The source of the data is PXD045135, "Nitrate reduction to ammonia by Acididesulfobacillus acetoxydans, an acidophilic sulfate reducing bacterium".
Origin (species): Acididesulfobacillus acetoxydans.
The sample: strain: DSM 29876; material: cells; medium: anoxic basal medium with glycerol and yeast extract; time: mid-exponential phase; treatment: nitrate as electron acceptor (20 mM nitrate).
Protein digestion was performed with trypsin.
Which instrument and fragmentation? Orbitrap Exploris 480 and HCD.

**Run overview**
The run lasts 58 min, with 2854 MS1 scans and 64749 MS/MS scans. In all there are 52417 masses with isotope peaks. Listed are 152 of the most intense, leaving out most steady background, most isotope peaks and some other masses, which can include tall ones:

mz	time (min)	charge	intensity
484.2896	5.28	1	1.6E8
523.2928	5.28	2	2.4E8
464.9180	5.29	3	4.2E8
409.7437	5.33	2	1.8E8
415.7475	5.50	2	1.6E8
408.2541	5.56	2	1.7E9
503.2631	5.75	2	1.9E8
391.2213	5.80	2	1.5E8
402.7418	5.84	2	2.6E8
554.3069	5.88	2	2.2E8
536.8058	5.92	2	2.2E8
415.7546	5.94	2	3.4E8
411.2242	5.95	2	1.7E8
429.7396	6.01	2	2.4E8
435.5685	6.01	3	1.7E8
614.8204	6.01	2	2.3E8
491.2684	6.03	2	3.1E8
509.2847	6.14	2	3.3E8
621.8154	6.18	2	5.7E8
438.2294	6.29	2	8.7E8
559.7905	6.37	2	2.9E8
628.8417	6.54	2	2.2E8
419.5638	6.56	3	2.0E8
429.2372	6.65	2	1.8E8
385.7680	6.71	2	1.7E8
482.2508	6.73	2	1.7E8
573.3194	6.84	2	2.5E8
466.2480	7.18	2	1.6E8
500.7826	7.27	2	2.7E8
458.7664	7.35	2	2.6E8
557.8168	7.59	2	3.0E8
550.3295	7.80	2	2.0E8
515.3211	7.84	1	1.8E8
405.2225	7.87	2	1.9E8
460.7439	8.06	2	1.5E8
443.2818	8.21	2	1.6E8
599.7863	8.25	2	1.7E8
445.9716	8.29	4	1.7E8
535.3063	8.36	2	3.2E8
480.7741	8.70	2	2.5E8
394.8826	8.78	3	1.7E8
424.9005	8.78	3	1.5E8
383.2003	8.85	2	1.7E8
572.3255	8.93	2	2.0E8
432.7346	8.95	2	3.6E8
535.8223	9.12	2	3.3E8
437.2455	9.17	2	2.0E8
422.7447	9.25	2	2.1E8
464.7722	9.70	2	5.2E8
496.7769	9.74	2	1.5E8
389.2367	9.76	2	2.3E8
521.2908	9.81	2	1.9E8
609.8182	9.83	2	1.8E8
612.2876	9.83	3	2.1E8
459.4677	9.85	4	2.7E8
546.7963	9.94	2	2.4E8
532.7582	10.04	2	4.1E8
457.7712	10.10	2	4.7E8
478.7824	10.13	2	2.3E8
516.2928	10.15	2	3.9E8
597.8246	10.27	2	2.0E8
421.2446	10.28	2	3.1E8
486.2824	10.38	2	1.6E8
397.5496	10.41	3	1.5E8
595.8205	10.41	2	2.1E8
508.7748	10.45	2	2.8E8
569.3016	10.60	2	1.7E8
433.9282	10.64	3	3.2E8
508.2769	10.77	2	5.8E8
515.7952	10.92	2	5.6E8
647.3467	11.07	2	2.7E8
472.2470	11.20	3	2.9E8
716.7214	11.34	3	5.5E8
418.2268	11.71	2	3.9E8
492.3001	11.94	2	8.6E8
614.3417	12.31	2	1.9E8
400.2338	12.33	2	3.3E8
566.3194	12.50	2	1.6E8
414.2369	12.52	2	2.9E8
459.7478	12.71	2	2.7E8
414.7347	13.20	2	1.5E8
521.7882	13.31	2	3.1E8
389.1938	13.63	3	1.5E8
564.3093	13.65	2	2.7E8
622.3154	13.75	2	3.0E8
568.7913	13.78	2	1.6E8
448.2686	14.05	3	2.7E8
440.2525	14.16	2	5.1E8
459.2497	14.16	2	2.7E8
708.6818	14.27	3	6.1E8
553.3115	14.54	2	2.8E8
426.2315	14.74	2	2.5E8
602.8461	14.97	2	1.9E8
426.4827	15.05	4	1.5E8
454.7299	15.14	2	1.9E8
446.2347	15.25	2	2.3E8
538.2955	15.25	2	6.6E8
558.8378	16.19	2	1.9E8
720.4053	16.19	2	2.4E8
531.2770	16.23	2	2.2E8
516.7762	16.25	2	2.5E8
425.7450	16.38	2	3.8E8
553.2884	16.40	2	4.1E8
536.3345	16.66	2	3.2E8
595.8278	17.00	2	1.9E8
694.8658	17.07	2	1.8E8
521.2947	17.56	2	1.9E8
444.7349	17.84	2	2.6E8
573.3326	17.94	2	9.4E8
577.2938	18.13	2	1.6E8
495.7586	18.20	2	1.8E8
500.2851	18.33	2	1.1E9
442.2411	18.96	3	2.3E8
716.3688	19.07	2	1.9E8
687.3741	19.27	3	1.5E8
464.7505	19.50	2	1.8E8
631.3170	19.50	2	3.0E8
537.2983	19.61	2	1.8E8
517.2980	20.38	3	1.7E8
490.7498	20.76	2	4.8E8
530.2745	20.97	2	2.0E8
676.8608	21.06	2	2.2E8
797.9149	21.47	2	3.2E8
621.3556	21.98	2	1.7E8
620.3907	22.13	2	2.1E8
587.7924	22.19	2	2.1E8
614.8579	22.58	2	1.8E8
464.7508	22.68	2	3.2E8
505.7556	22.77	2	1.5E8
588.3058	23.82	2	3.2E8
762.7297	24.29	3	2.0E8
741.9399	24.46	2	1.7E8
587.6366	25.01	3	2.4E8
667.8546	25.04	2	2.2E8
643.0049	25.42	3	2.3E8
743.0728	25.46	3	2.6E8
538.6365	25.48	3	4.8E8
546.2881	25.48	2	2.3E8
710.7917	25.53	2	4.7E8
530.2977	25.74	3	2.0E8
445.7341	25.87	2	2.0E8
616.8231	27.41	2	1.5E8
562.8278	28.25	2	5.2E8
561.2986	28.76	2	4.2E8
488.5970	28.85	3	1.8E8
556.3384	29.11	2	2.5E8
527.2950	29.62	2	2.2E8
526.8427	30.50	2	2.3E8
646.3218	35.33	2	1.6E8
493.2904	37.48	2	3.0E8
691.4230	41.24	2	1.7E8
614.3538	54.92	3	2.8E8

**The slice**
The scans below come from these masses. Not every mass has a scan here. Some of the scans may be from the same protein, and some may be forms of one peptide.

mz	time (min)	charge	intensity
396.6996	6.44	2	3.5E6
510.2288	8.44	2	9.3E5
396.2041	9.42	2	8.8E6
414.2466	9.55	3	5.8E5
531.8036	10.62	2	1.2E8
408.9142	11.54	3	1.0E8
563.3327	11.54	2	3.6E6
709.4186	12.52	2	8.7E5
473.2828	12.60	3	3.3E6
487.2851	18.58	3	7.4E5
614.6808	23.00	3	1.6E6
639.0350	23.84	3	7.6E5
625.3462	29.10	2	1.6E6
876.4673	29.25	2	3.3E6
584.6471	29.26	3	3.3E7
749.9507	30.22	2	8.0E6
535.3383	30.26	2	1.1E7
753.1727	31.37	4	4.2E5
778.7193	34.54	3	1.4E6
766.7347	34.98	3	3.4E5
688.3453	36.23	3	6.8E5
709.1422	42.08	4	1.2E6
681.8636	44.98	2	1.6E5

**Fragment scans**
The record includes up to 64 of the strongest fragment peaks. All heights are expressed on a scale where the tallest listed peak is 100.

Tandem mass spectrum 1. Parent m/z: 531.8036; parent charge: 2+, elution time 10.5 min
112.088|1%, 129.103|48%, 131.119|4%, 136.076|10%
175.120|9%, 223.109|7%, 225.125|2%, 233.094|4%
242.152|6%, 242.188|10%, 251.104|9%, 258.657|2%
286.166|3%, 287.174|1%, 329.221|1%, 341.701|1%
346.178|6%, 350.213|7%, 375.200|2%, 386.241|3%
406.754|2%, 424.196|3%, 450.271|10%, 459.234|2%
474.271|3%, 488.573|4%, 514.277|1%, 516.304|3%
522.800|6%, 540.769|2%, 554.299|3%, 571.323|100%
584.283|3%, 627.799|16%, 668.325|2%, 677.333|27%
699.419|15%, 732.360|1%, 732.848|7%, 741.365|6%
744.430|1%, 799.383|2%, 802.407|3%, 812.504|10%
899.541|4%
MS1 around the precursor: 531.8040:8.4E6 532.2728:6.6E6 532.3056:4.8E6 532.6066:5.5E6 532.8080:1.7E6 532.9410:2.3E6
Candidates, best first: {"YSLKPVAER": "almost certain"}
Source protein: Phosphoglycerate kinase (pgk, A0A8S0WDY2)
Peak identities: y1 175.120, y3 375.200, y4 474.271, y5 571.323, y5²⁺ 286.166, y6 699.419, y6²⁺ 350.213, y7 812.504, y7²⁺ 406.754, y8 899.541, y8²⁺ 450.271, b2 251.104, y5-NH3 554.299, y6-NH3²⁺ 341.701, b2-H2O 233.094, b3-H2O 346.178, a2 223.109, precursor-H2O²⁺ 522.800, int. LK 242.188, int. SLK 329.221, imm R-NH3 112.088, imm Y 136.076

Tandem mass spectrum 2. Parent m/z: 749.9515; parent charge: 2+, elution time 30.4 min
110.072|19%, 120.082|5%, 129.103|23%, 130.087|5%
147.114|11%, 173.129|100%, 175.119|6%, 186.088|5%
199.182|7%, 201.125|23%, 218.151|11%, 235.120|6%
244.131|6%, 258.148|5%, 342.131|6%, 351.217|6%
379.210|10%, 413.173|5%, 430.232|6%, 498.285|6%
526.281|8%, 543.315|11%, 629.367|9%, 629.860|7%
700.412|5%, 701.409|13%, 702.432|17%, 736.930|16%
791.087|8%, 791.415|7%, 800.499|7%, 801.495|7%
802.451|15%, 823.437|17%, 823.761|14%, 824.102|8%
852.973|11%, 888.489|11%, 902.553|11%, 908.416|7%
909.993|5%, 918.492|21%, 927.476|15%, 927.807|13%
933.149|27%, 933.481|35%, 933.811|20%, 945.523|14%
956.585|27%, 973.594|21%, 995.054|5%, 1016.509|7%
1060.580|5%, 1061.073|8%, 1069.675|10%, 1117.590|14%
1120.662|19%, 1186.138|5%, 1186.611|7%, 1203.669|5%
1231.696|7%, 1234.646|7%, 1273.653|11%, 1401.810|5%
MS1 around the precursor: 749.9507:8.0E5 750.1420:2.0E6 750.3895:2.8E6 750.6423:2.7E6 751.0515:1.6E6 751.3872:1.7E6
Candidates, best first: {"VSDKIGVIENLLAK": "highly likely"}
Source protein: Phosphoglycerate kinase (pgk, A0A8S0WDY2)
Peak identities: y1 147.114, y2 218.151, y7 800.499, y9 956.585, y10 1069.675, y13²⁺ 700.412, b4 430.232, b5 543.315, y1-H2O 129.103, y1-NH3 130.087, y2-NH3 201.125
Further peaks fit a co-eluting peptide: LGAHFATVPFAVLR, 2+, precursor 749.94. Ions: y1 175.119, b4 379.210, b5 526.281, y6 702.432, y8 902.553, y9 973.594, y10 1120.662

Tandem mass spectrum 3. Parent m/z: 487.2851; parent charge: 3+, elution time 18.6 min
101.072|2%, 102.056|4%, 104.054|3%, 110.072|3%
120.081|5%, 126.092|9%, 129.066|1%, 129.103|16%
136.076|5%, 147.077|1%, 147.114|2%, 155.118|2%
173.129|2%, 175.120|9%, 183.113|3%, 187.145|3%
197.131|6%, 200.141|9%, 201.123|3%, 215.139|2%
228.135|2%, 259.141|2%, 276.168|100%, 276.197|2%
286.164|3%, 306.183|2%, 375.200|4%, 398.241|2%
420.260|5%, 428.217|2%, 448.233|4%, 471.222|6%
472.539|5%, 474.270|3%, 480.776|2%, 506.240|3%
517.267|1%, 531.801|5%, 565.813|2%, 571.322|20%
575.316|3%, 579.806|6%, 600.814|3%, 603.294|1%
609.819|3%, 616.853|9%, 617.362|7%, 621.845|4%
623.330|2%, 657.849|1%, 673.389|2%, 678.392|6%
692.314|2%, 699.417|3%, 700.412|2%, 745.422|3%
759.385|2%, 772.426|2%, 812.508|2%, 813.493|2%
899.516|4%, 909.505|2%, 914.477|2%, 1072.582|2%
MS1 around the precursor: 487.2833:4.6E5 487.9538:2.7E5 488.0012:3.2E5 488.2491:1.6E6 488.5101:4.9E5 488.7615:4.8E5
Against scan 1, this peptide measures about 397.24 Da heavier. Shared peaks include that scan's y1, y3, y4, y5, y5²⁺, y6 and y7.
Candidates, best first: {"NLK[+42.0106]YSLKPVAER": "almost certain"}
Source protein: Phosphoglycerate kinase (pgk, A0A8S0WDY2)
Peak identities: y1 175.120, y3 375.200, y4 474.270, y5 571.322, y5²⁺ 286.164, y6 699.417, y7 812.508, y9²⁺ 531.801, y10²⁺ 616.853, y11²⁺ 673.389, b2 228.135, b3 398.241, a2 200.141, imm E 102.056, imm K(ac)-NH3 126.092, imm Y 136.076

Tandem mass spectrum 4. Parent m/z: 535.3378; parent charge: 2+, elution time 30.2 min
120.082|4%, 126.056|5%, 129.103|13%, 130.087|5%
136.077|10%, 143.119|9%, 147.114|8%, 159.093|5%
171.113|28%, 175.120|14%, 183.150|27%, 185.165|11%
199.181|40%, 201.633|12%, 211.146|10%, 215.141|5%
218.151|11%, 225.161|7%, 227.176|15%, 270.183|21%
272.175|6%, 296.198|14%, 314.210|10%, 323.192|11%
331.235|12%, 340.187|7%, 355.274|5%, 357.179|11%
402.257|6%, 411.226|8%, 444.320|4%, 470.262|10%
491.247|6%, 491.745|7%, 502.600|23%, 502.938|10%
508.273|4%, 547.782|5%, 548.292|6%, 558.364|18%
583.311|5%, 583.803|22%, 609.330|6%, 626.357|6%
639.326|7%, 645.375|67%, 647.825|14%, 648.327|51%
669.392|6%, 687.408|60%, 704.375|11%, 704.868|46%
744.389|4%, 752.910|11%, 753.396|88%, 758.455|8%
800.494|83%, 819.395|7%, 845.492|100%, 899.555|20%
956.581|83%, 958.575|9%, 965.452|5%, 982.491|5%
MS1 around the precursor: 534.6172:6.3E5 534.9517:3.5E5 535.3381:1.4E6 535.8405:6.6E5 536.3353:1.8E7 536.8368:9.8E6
Against scan 2, this peptide measures about 429.23 Da lighter. Shared peaks include scan 2's y1, y2, y7 and y9.
Candidates, best first: {"IGVIENLLAK": "almost certain"}
Source protein: Phosphoglycerate kinase (pgk, A0A8S0WDY2)
Peak identities: y1 147.114, y2 218.151, y3 331.235, y4 444.320, y5 558.364, y6 687.408, y7 800.494, y8 899.555, y9 956.581, b2 171.113, b3 270.183, b6 626.357, y1-H2O 129.103, y1-NH3 130.087, y3-NH3 314.210, y6-H2O 669.392, b6-NH3 609.330, a2 143.119, int. IEN 357.179, int. IENL 470.262
Further peaks fit a co-eluting peptide: IISLPLYPR, 2+, precursor 536.34. Ions: y1 175.120, b2 227.176, y2 272.175, y5 645.375, y6 758.455, y7 845.492, y8 958.575

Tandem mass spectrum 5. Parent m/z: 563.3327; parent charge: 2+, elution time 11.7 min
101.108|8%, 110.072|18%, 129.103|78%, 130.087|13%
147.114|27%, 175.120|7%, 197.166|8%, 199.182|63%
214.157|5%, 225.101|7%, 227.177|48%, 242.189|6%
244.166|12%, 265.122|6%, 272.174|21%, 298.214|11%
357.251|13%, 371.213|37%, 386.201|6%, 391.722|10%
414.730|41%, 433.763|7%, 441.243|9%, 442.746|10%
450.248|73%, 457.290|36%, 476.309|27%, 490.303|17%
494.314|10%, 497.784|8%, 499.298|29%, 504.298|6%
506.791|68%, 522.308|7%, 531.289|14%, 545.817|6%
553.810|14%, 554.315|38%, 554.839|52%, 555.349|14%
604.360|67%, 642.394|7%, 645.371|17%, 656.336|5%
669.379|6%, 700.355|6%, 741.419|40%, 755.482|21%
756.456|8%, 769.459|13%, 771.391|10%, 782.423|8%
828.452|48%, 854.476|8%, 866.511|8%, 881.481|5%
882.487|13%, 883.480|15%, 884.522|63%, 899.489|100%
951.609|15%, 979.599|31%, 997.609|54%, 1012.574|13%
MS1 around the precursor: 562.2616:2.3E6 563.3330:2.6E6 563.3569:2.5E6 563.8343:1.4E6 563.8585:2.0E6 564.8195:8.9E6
Candidates, best first: {"ILASHFGRPK": "almost certain"}
Source protein: Phosphoglycerate kinase (pgk, A0A8S0WDY2)
Peak identities: y1 147.114, y2 244.166, y4 457.290, y5 604.360, y6 741.419, y6²⁺ 371.213, y7 828.452, y7²⁺ 414.730, y8 899.489, y8²⁺ 450.248, y9 1012.574, y9²⁺ 506.791, b2 227.177, b3 298.214, b5 522.308, b6 669.379, y1-H2O 129.103, y1-NH3 130.087, y8-H2O 881.481, y8-H2O²⁺ 441.243, y9-H2O²⁺ 497.784, b5-H2O 504.298, a2 199.182, a5 494.314, int. SH 225.101, imm K 101.108, imm H 110.072

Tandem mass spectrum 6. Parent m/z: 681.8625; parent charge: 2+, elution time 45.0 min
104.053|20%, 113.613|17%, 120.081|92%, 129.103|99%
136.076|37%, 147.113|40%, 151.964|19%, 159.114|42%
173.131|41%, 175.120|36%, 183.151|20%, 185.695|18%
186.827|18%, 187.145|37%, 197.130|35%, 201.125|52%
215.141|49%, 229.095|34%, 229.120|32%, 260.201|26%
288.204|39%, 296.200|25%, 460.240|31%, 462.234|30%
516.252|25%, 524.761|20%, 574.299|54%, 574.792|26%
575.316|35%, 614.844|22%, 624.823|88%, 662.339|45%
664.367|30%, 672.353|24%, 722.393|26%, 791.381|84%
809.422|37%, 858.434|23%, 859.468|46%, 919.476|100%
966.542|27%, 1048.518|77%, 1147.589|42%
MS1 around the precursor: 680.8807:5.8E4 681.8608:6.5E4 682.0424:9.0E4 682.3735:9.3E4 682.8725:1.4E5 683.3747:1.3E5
Candidates, best first: unassigned

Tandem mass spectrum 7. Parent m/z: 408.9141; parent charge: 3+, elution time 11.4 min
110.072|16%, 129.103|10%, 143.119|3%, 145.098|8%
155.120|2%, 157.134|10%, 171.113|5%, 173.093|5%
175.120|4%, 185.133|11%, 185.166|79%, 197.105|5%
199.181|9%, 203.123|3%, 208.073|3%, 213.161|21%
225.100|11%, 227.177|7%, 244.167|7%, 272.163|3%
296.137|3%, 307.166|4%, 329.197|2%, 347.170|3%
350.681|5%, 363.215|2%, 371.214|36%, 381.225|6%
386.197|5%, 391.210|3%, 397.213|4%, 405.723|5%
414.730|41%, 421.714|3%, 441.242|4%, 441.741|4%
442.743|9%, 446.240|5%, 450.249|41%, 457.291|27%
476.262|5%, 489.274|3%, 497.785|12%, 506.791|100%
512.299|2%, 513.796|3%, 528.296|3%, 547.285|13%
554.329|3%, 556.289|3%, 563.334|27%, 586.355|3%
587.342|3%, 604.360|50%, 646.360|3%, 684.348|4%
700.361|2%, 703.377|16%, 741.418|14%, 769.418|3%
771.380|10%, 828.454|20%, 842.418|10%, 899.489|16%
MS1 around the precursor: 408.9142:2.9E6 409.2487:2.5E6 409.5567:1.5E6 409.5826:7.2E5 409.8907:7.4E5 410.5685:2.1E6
Compared with scan 5, this peptide measures about 99.07 Da heavier. The two peak together, so the shorter may have broken off the longer in the ion source. The peaks in common include that scan's y5, y6, y6²⁺, y7, y7²⁺, y8, y8²⁺ and y9²⁺.
Candidates, best first: {"VILASHFGRPK": "almost certain"}
Source protein: Phosphoglycerate kinase (pgk, A0A8S0WDY2)
Peak identities: y2 244.167, y4 457.291, y5 604.360, y6 741.418, y6²⁺ 371.214, y7 828.454, y7²⁺ 414.730, y8 899.489, y8²⁺ 450.249, y9²⁺ 506.791, y10²⁺ 563.334, b2 213.161, y1-H2O 129.103, y7-H2O²⁺ 405.723, y8-H2O²⁺ 441.242, y9-H2O²⁺ 497.785, y10-H2O²⁺ 554.329, a2 185.166, int. SH-CO 197.105, int. IL-CO 199.181, int. SH 225.100, int. IL 227.177, int. LAS 272.163, int. ASH 296.137, imm H 110.072, y8-H2O²⁺ iso1 441.741
Further peaks fit a co-eluting peptide: TALVASGDLSHR, 3+, precursor 409.56. Ions: b2 173.093, y1 175.120, y4 512.299, y6 684.348, y7 771.380, y8 842.418

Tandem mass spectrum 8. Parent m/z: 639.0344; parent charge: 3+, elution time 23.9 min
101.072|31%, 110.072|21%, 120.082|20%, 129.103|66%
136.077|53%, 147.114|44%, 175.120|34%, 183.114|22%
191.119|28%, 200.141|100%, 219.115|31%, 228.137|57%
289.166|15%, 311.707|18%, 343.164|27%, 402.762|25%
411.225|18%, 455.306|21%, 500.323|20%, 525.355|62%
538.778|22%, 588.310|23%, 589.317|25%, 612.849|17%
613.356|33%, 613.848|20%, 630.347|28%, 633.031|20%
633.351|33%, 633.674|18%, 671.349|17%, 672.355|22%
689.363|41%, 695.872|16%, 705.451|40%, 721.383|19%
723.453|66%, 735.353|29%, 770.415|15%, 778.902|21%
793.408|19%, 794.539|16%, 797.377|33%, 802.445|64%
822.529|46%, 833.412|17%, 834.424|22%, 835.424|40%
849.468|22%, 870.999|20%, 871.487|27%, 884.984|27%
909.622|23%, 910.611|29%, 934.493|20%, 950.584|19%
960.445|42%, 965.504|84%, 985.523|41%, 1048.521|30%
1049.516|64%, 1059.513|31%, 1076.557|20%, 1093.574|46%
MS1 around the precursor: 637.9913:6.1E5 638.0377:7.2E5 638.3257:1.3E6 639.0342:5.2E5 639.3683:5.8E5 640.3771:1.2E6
Candidates, best first: {"IRAALPTVQYLEREGAK": "almost certain"}
Source protein: Phosphoglycerate kinase (pgk, A0A8S0WDY2)
Peak identities: y1 147.114, y6 689.363, y7 802.445, y8 965.504, y9 1093.574, y12²⁺ 695.872, b5 525.355, b6²⁺ 311.707, b7 723.453, b8 822.529, b9 950.584, b15²⁺ 849.468, b16²⁺ 884.984, y1-H2O 129.103, y2-H2O 200.141, y6-H2O 671.349, y9-NH3 1076.557, y9-NH3²⁺ 538.778, y10-NH3²⁺ 588.310, b7-H2O 705.451, b8-H2O²⁺ 402.762, precursor-H2O³⁺ 633.031, precursor-NH3³⁺ 633.351, imm Q 101.072, imm Y 136.077

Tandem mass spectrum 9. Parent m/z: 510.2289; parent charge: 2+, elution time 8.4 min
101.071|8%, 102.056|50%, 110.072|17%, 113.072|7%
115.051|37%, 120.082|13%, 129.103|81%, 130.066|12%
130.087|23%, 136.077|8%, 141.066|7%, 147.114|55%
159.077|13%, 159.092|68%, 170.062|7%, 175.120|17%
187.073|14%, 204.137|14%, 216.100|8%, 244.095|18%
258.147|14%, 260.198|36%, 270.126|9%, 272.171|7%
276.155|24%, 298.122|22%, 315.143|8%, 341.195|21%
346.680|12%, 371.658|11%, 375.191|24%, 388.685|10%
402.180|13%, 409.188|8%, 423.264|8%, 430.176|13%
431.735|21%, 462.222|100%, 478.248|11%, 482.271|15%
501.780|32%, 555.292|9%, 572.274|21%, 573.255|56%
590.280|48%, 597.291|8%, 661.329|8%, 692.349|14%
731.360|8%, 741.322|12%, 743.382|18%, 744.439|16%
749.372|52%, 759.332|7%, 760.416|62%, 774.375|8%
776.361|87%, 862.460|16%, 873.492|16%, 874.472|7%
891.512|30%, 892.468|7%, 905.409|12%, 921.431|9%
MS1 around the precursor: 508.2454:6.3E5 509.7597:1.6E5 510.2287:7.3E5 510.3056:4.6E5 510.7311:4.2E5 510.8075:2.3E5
Candidates, best first: {"GGEWQGEEK": "almost certain"}
Source protein: Aldolase-type TIM barrel (DEACI_0160, A0A8S0X6X4)
Peak identities: y1 147.114, y2 276.155, y4 462.222, y5 590.280, y6 776.361, y6²⁺ 388.685, y7 905.409, b2 115.051, b3 244.095, b4 430.176, y1-H2O 129.103, y1-NH3 130.087, y2-H2O 258.147, y5-H2O 572.274, y5-NH3 573.255, y6-NH3 759.332, a3 216.100, a4 402.180, int. GE-CO 159.077, int. GE 187.073, imm Q 101.071, imm E 102.056, imm W 159.092

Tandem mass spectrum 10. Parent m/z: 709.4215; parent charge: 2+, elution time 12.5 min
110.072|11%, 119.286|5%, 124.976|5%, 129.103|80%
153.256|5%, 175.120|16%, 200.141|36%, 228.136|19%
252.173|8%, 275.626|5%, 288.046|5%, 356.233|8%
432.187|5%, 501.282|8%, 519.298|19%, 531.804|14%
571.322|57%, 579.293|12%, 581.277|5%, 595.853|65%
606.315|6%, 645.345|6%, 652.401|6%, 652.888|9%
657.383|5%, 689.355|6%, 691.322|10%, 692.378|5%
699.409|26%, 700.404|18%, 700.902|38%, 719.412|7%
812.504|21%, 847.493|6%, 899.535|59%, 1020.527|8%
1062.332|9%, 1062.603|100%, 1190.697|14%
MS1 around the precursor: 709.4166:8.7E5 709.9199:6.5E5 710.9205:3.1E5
Relative to scan 3, this peptide measures about 42.01 Da lighter. The peaks in common include that scan's b2, y1, y5, y6, y7 and y9²⁺. Shifted by that mass, divided by the ion's charge: that scan's b3 to 356.233, y10²⁺ to 595.853, y11²⁺ to 652.401.
Candidates, best first: {"NLKYSLKPVAER": "highly likely"}
Source protein: Phosphoglycerate kinase (pgk, A0A8S0WDY2)
Peak identities: y1 175.120, y5 571.322, y6 699.409, y7 812.504, y8 899.535, y9 1062.603, y9²⁺ 531.804, y10 1190.697, y10²⁺ 595.853, y11²⁺ 652.401, b2 228.136, b3 356.233, b4 519.298, b6 719.412, b4-H2O 501.282, a2 200.141, precursor-H2O²⁺ 700.404, precursor-NH3²⁺ 700.902

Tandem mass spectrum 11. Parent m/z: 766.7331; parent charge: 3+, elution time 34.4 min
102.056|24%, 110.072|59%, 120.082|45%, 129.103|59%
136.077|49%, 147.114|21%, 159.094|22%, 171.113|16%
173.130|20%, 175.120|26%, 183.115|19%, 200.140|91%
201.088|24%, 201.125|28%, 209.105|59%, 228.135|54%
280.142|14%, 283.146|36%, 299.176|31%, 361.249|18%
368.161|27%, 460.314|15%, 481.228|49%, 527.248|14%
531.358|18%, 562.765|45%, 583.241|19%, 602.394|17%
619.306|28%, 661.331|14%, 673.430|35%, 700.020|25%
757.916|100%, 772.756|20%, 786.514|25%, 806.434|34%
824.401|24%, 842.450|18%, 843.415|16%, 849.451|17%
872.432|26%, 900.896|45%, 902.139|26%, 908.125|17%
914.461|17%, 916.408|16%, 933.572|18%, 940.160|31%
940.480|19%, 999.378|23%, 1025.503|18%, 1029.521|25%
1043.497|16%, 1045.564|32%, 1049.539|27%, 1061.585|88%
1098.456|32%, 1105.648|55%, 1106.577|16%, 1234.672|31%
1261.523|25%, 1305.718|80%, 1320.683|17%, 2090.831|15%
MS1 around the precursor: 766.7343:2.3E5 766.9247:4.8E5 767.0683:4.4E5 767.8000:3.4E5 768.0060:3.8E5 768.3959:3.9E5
Candidates, best first: {"AHASTEGVAHYIPAVAGFLMQK": "highly likely"}
Source protein: Phosphoglycerate kinase (pgk, A0A8S0WDY2)
Peak identities: y1 147.114, y10 1061.585, b2 209.105, b3 280.142, b9 824.401, b10²⁺ 481.228, b11²⁺ 562.765, b12²⁺ 619.306, y1-H2O 129.103, imm E 102.056, imm H 110.072, imm F 120.082, imm Y 136.077
Further peaks fit a co-eluting peptide: QVAEGDFLAAAVTLK, 2+, precursor 766.93. Ions: b2 228.135, b3 299.176, y3 361.249, y4 460.314, y5 531.358, y6 602.394, y7 673.430, y8 786.514, y12 1234.672, y13 1305.718

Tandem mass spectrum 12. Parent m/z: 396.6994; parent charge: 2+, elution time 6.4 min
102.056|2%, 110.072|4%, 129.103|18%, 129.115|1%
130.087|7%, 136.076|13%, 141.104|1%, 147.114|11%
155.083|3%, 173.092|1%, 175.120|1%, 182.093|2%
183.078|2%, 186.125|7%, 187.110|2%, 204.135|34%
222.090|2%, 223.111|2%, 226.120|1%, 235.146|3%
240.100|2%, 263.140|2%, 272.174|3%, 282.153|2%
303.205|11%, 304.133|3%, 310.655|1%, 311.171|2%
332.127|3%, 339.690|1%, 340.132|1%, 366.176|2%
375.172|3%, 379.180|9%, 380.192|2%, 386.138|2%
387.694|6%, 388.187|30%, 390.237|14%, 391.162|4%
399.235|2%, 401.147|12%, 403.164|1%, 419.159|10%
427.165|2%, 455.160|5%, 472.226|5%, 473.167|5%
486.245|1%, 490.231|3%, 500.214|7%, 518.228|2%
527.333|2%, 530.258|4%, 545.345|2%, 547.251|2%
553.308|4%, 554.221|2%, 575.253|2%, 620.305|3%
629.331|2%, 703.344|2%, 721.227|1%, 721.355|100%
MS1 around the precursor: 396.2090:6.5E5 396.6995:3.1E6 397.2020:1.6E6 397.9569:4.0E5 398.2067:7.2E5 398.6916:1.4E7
Candidates, best first: {"AQ[-17.0265]GYSVGK": "more likely than not"}
Source protein: Phosphoglycerate kinase (pgk, A0A8S0WDY2), if the peptide is right
Peak identities: y1 147.114, y2 204.135, y3 303.205, y4 390.237, y5 553.308, y7 721.355, b2 183.078, b3 240.100, b4 403.164, y1-H2O 129.103, y1-NH3 130.087, y2-H2O 186.125, y2-NH3 187.110, y7-H2O 703.344, b3-H2O 222.090, b4-NH3 386.138, b5-NH3 473.167, a2 155.083, a4 375.172, precursor-H2O²⁺ 387.694, precursor-NH3²⁺ 388.187, int. Q[-17.0265]GY 332.127, int. Q[-17.0265]GYS 419.159, imm Y 136.076

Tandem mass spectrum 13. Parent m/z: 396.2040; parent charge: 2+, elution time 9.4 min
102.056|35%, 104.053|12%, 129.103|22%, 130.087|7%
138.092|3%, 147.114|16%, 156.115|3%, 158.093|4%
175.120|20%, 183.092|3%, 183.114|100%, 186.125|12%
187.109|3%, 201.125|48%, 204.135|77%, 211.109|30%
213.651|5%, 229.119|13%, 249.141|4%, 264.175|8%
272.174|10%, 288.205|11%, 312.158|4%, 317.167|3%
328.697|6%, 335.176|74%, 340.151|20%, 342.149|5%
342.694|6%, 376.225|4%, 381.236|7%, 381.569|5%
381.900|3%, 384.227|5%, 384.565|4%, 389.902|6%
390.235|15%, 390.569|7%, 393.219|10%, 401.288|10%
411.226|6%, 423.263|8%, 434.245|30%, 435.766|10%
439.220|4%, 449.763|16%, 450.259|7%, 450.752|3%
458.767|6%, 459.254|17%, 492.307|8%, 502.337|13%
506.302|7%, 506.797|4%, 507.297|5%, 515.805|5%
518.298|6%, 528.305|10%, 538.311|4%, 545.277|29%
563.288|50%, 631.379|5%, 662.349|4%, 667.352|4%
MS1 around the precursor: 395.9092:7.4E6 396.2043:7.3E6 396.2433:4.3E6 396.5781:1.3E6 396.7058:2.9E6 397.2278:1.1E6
Candidates, best first: {"EVEVMGK": "almost certain"}
Source protein: Phosphoglycerate kinase (pgk, A0A8S0WDY2)
Peak identities: y1 147.114, y2 204.135, y3 335.176, y4 434.245, y5 563.288, b2 229.119, y1-H2O 129.103, y1-NH3 130.087, y2-H2O 186.125, y2-NH3 187.109, y3-H2O 317.167, y5-H2O 545.277, b2-H2O 211.109, b3-H2O 340.151, b4-H2O 439.220, a1 102.056, a2 201.125, imm M 104.053

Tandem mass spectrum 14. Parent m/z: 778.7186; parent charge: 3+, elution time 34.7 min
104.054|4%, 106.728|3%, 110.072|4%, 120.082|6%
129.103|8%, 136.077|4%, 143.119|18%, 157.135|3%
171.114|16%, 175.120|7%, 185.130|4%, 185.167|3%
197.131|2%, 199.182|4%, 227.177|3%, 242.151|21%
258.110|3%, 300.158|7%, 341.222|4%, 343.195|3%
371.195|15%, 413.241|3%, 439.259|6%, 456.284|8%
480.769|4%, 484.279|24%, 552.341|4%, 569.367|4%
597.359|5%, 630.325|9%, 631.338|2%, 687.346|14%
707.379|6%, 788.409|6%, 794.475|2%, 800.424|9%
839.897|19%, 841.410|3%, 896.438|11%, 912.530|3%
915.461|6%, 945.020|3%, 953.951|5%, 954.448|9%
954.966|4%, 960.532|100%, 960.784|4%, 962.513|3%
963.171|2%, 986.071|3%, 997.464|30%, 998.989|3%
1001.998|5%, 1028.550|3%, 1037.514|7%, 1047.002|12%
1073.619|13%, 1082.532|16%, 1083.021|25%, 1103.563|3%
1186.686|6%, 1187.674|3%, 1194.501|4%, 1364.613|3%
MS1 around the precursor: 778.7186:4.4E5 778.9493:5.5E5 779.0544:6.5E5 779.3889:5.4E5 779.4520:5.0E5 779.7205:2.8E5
Candidates, best first: {"AVAVSDIPAEEMALDIGPASAER and a sodium ion in place of a proton (+21.982 Da), position not fixed by the fragments": "highly likely"}
Source protein: Phosphoglycerate kinase (pgk, A0A8S0WDY2)
Peak identities: y1 175.120, y6 630.325, y7 687.346, y8 800.424, y9 915.461, y10 1028.550, y16²⁺ 839.897, y17²⁺ 896.438, y18²⁺ 953.951, y19²⁺ 997.464, y20²⁺ 1047.002, b2 171.114, b3 242.151, b4 341.222, a2 143.119, int. ALD 300.158, int. ALDI 413.241, imm M 104.054, y18²⁺ iso1 954.448

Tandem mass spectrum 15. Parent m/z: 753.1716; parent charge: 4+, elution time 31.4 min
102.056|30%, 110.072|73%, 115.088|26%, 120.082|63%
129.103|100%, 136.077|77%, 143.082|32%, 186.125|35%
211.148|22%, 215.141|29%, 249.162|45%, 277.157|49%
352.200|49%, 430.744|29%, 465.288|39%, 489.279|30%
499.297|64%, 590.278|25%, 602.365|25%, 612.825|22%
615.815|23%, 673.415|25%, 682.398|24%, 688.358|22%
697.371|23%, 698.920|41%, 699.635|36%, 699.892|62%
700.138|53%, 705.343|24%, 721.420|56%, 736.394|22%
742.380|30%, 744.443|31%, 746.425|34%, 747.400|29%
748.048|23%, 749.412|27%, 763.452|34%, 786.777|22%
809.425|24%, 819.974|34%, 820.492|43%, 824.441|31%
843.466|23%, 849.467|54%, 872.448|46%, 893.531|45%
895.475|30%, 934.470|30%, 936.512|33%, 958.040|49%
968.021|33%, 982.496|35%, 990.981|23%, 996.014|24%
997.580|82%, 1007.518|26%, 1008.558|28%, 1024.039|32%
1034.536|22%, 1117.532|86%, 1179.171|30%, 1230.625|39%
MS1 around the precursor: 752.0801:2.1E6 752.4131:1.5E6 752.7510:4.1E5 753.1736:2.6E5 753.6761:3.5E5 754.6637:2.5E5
Candidates, best first: {"ITHISTGGGASLEFLEGKTLPGVAALKDRA": "almost certain"}
Source protein: Phosphoglycerate kinase (pgk, A0A8S0WDY2)
Peak identities: y4 489.279, y5 602.365, y6 673.415, y7 744.443, y10 997.580, y10²⁺ 499.297, y14²⁺ 698.920, y15²⁺ 763.452, y16²⁺ 819.974, y17²⁺ 893.531, y18²⁺ 958.040, y24²⁺ 1179.171, y28⁴⁺ 699.635, b2 215.141, b3 352.200, b4 465.288, b9 824.441, b10 895.475, b11 982.496, b13²⁺ 612.825, b8-H2O 749.412, imm E 102.056, imm H 110.072, imm F 120.082, y28⁴⁺ iso1 699.892, y28⁴⁺ iso2 700.138

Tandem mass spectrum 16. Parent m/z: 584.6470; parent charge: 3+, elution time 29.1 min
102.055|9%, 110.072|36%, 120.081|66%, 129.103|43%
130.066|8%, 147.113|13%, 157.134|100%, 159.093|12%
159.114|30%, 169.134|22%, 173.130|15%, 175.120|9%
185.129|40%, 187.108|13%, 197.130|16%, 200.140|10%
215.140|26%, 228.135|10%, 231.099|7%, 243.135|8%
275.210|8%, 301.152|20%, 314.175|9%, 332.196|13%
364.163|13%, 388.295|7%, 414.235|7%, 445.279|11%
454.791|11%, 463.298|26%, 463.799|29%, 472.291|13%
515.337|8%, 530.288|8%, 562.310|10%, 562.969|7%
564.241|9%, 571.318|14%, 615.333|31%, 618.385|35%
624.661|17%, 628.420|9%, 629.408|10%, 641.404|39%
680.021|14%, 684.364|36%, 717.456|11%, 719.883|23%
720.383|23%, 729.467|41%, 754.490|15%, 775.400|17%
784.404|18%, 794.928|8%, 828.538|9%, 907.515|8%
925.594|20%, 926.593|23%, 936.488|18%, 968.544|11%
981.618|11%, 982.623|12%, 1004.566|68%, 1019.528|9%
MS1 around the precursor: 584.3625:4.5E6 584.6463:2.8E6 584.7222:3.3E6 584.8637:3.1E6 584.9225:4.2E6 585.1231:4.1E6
Candidates, best first: {"ALEAPEHPFMAIIGGAK": "almost certain"}
Source protein: Phosphoglycerate kinase (pgk, A0A8S0WDY2)
Peak identities: y1 147.113, y4 332.196, y5 445.279, y7 629.408, y9 907.515, y10 1004.566, y11²⁺ 571.318, y13²⁺ 684.364, y14²⁺ 719.883, y15²⁺ 784.404, b2 185.129, b3 314.175, y1-H2O 129.103, y2-H2O 200.140, y15-H2O²⁺ 775.400, a2 157.134, int. IGG 228.135, int. PEH 364.163, imm E 102.055, imm H 110.072, imm F 120.081, y14²⁺ iso1 720.383
Further peaks fit a co-eluting peptide: SVNLLPNVLAK, 2+, precursor 584.36. Ions: b2 187.108, b3 301.152, b4 414.235, y6 641.404, y7 754.490, y9 981.618

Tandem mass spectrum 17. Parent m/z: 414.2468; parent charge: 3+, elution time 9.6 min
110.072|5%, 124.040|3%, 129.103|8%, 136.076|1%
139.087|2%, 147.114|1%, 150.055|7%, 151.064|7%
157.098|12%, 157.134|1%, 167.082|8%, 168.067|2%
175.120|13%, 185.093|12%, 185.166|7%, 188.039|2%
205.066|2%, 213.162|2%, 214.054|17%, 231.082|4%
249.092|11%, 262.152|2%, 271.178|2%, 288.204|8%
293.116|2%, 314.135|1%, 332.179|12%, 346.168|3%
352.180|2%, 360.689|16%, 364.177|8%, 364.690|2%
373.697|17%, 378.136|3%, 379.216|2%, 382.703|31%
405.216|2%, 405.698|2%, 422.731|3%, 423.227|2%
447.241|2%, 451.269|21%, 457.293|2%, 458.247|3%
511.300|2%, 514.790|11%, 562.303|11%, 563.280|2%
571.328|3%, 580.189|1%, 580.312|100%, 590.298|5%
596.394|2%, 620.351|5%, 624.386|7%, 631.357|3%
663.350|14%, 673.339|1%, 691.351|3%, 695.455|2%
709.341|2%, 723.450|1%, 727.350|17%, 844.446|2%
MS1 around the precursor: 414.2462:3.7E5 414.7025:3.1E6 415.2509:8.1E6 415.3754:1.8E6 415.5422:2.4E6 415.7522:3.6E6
Candidates, best first: {"VILASH[+15.9949]FGRPK": "less likely", "VILASHFGRP[+15.9949]K": "less likely"}
The site of the modification is ambiguous.
Source protein: Phosphoglycerate kinase (pgk, A0A8S0WDY2), if the peptide is right
Peak identities (best match): y1 147.114, y4 457.293, y6²⁺ 379.216, y7 844.446, y7²⁺ 422.731, y8²⁺ 458.247, y9²⁺ 514.790, y10²⁺ 571.328, b2 213.162, y1-H2O 129.103, a2 185.166, imm H 110.072

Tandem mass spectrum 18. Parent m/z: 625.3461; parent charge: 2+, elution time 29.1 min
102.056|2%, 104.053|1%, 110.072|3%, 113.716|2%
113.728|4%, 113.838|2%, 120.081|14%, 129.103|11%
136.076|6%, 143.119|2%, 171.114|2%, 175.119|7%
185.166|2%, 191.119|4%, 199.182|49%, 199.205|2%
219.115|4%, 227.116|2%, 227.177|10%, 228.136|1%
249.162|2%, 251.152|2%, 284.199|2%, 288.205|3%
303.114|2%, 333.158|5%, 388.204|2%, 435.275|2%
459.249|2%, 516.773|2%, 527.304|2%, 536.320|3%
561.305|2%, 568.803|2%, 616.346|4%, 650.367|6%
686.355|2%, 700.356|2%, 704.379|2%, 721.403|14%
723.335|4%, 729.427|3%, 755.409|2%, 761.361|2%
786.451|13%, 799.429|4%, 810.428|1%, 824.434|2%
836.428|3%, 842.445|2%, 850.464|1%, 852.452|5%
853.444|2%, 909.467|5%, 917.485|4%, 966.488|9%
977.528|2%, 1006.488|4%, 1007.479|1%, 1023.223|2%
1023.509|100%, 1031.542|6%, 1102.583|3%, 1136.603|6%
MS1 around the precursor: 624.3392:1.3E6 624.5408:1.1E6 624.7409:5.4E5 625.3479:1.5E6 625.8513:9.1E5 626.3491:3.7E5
Candidates, best first: {"LIGGGMANTFLR": "almost certain"}
Source protein: Phosphoglycerate kinase (pgk, A0A8S0WDY2)
Peak identities: y1 175.119, y2 288.205, y3 435.275, y4 536.320, y5 650.367, y6 721.403, y7 852.452, y8 909.467, y9 966.488, y10 1023.509, y11 1136.603, y11²⁺ 568.803, b2 227.177, b3 284.199, y6-NH3 704.379, y10-NH3 1006.488, a2 199.182, precursor-H2O²⁺ 616.346, int. IG-CO 143.119, int. IG 171.114, int. IGG 228.136, int. GGGM 303.114, imm M 104.053, imm F 120.081

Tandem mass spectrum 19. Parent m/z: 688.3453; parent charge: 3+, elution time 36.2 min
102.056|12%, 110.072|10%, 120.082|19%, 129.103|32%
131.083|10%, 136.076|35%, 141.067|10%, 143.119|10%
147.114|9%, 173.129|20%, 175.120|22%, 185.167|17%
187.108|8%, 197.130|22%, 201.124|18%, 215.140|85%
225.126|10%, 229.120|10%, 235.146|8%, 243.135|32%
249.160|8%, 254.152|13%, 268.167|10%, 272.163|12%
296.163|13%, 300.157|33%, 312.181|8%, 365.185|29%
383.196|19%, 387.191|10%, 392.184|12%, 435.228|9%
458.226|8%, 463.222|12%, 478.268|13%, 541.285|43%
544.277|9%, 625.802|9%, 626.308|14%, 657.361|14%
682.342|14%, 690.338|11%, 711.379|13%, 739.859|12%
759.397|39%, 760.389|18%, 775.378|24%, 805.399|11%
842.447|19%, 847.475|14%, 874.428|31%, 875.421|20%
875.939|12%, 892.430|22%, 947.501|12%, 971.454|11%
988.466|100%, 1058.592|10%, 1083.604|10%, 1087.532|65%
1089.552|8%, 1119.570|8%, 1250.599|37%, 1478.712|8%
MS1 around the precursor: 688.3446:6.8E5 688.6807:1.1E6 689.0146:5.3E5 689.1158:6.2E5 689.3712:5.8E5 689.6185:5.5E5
Candidates, best first: {"ELASLADLYVNDAFGTAHR": "almost certain"}
Source protein: Phosphoglycerate kinase (pgk, A0A8S0WDY2)
Peak identities: y1 175.120, y2 312.181, y5 541.285, y7 759.397, y8 874.428, y9 988.466, y10 1087.532, y10²⁺ 544.277, y11 1250.599, y11²⁺ 625.802, y12²⁺ 682.342, y13 1478.712, y13²⁺ 739.859, y14²⁺ 775.378, b2 243.135, b2-H2O 225.126, b3-H2O 296.163, b4-H2O 383.196, a1 102.056, a2 215.140, int. SL-CO 173.129, int. SL 201.124, int. DL 229.120, int. LAS-H2O 254.152, int. LAS 272.163, int. LAD 300.157, int. SLAD 387.191, int. DLY 392.184, int. ADLY 463.222, imm H 110.072, imm F 120.082, imm Y 136.076

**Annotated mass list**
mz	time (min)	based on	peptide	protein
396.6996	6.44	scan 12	AQ[-17.0265]GYSVGK (uncertain)	pgk, if the peptide is right
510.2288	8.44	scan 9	GGEWQGEEK	Aldolase-type TIM barrel (A0A8S0X6X4)
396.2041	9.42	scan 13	EVEVMGK	pgk
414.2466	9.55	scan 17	VILASH[+15.9949]FGRPK (only a guess)	pgk, if the peptide is right
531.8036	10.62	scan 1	YSLKPVAER	pgk
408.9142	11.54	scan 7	VILASHFGRPK	pgk
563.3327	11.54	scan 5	ILASHFGRPK	pgk
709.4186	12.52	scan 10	NLKYSLKPVAER	pgk
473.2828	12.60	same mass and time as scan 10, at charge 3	NLKYSLKPVAER	pgk
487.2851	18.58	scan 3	NLK[+42.0106]YSLKPVAER	pgk
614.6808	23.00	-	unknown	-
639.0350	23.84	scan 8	IRAALPTVQYLEREGAK	pgk
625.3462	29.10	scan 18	LIGGGMANTFLR	pgk
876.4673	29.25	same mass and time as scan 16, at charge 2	ALEAPEHPFMAIIGGAK	pgk
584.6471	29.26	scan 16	ALEAPEHPFMAIIGGAK	pgk
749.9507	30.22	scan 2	VSDKIGVIENLLAK	pgk
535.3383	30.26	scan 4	IGVIENLLAK	pgk
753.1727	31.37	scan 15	ITHISTGGGASLEFLEGKTLPGVAALKDRA	pgk
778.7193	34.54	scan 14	AVAVSDIPAEEMALDIGPASAER + a sodium ion in place of a proton (+21.982 Da) (site open)	pgk
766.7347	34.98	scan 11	AHASTEGVAHYIPAVAGFLMQK	pgk
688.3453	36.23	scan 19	ELASLADLYVNDAFGTAHR	pgk
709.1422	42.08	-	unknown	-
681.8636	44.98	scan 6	unknown	-

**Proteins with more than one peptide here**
- Scans 1, 2, 3, 4, 5, 7, 8, 10, 11, 13, 14, 15, 16, 18 and 19: 14 peptides of Phosphoglycerate kinase (pgk, A0A8S0WDY2). These scans cover residues 38-65, 69-80, 134-212, 217-228, 283-305 and 368-397 of its 397 residues. Scans 12 and 17 may belong here too.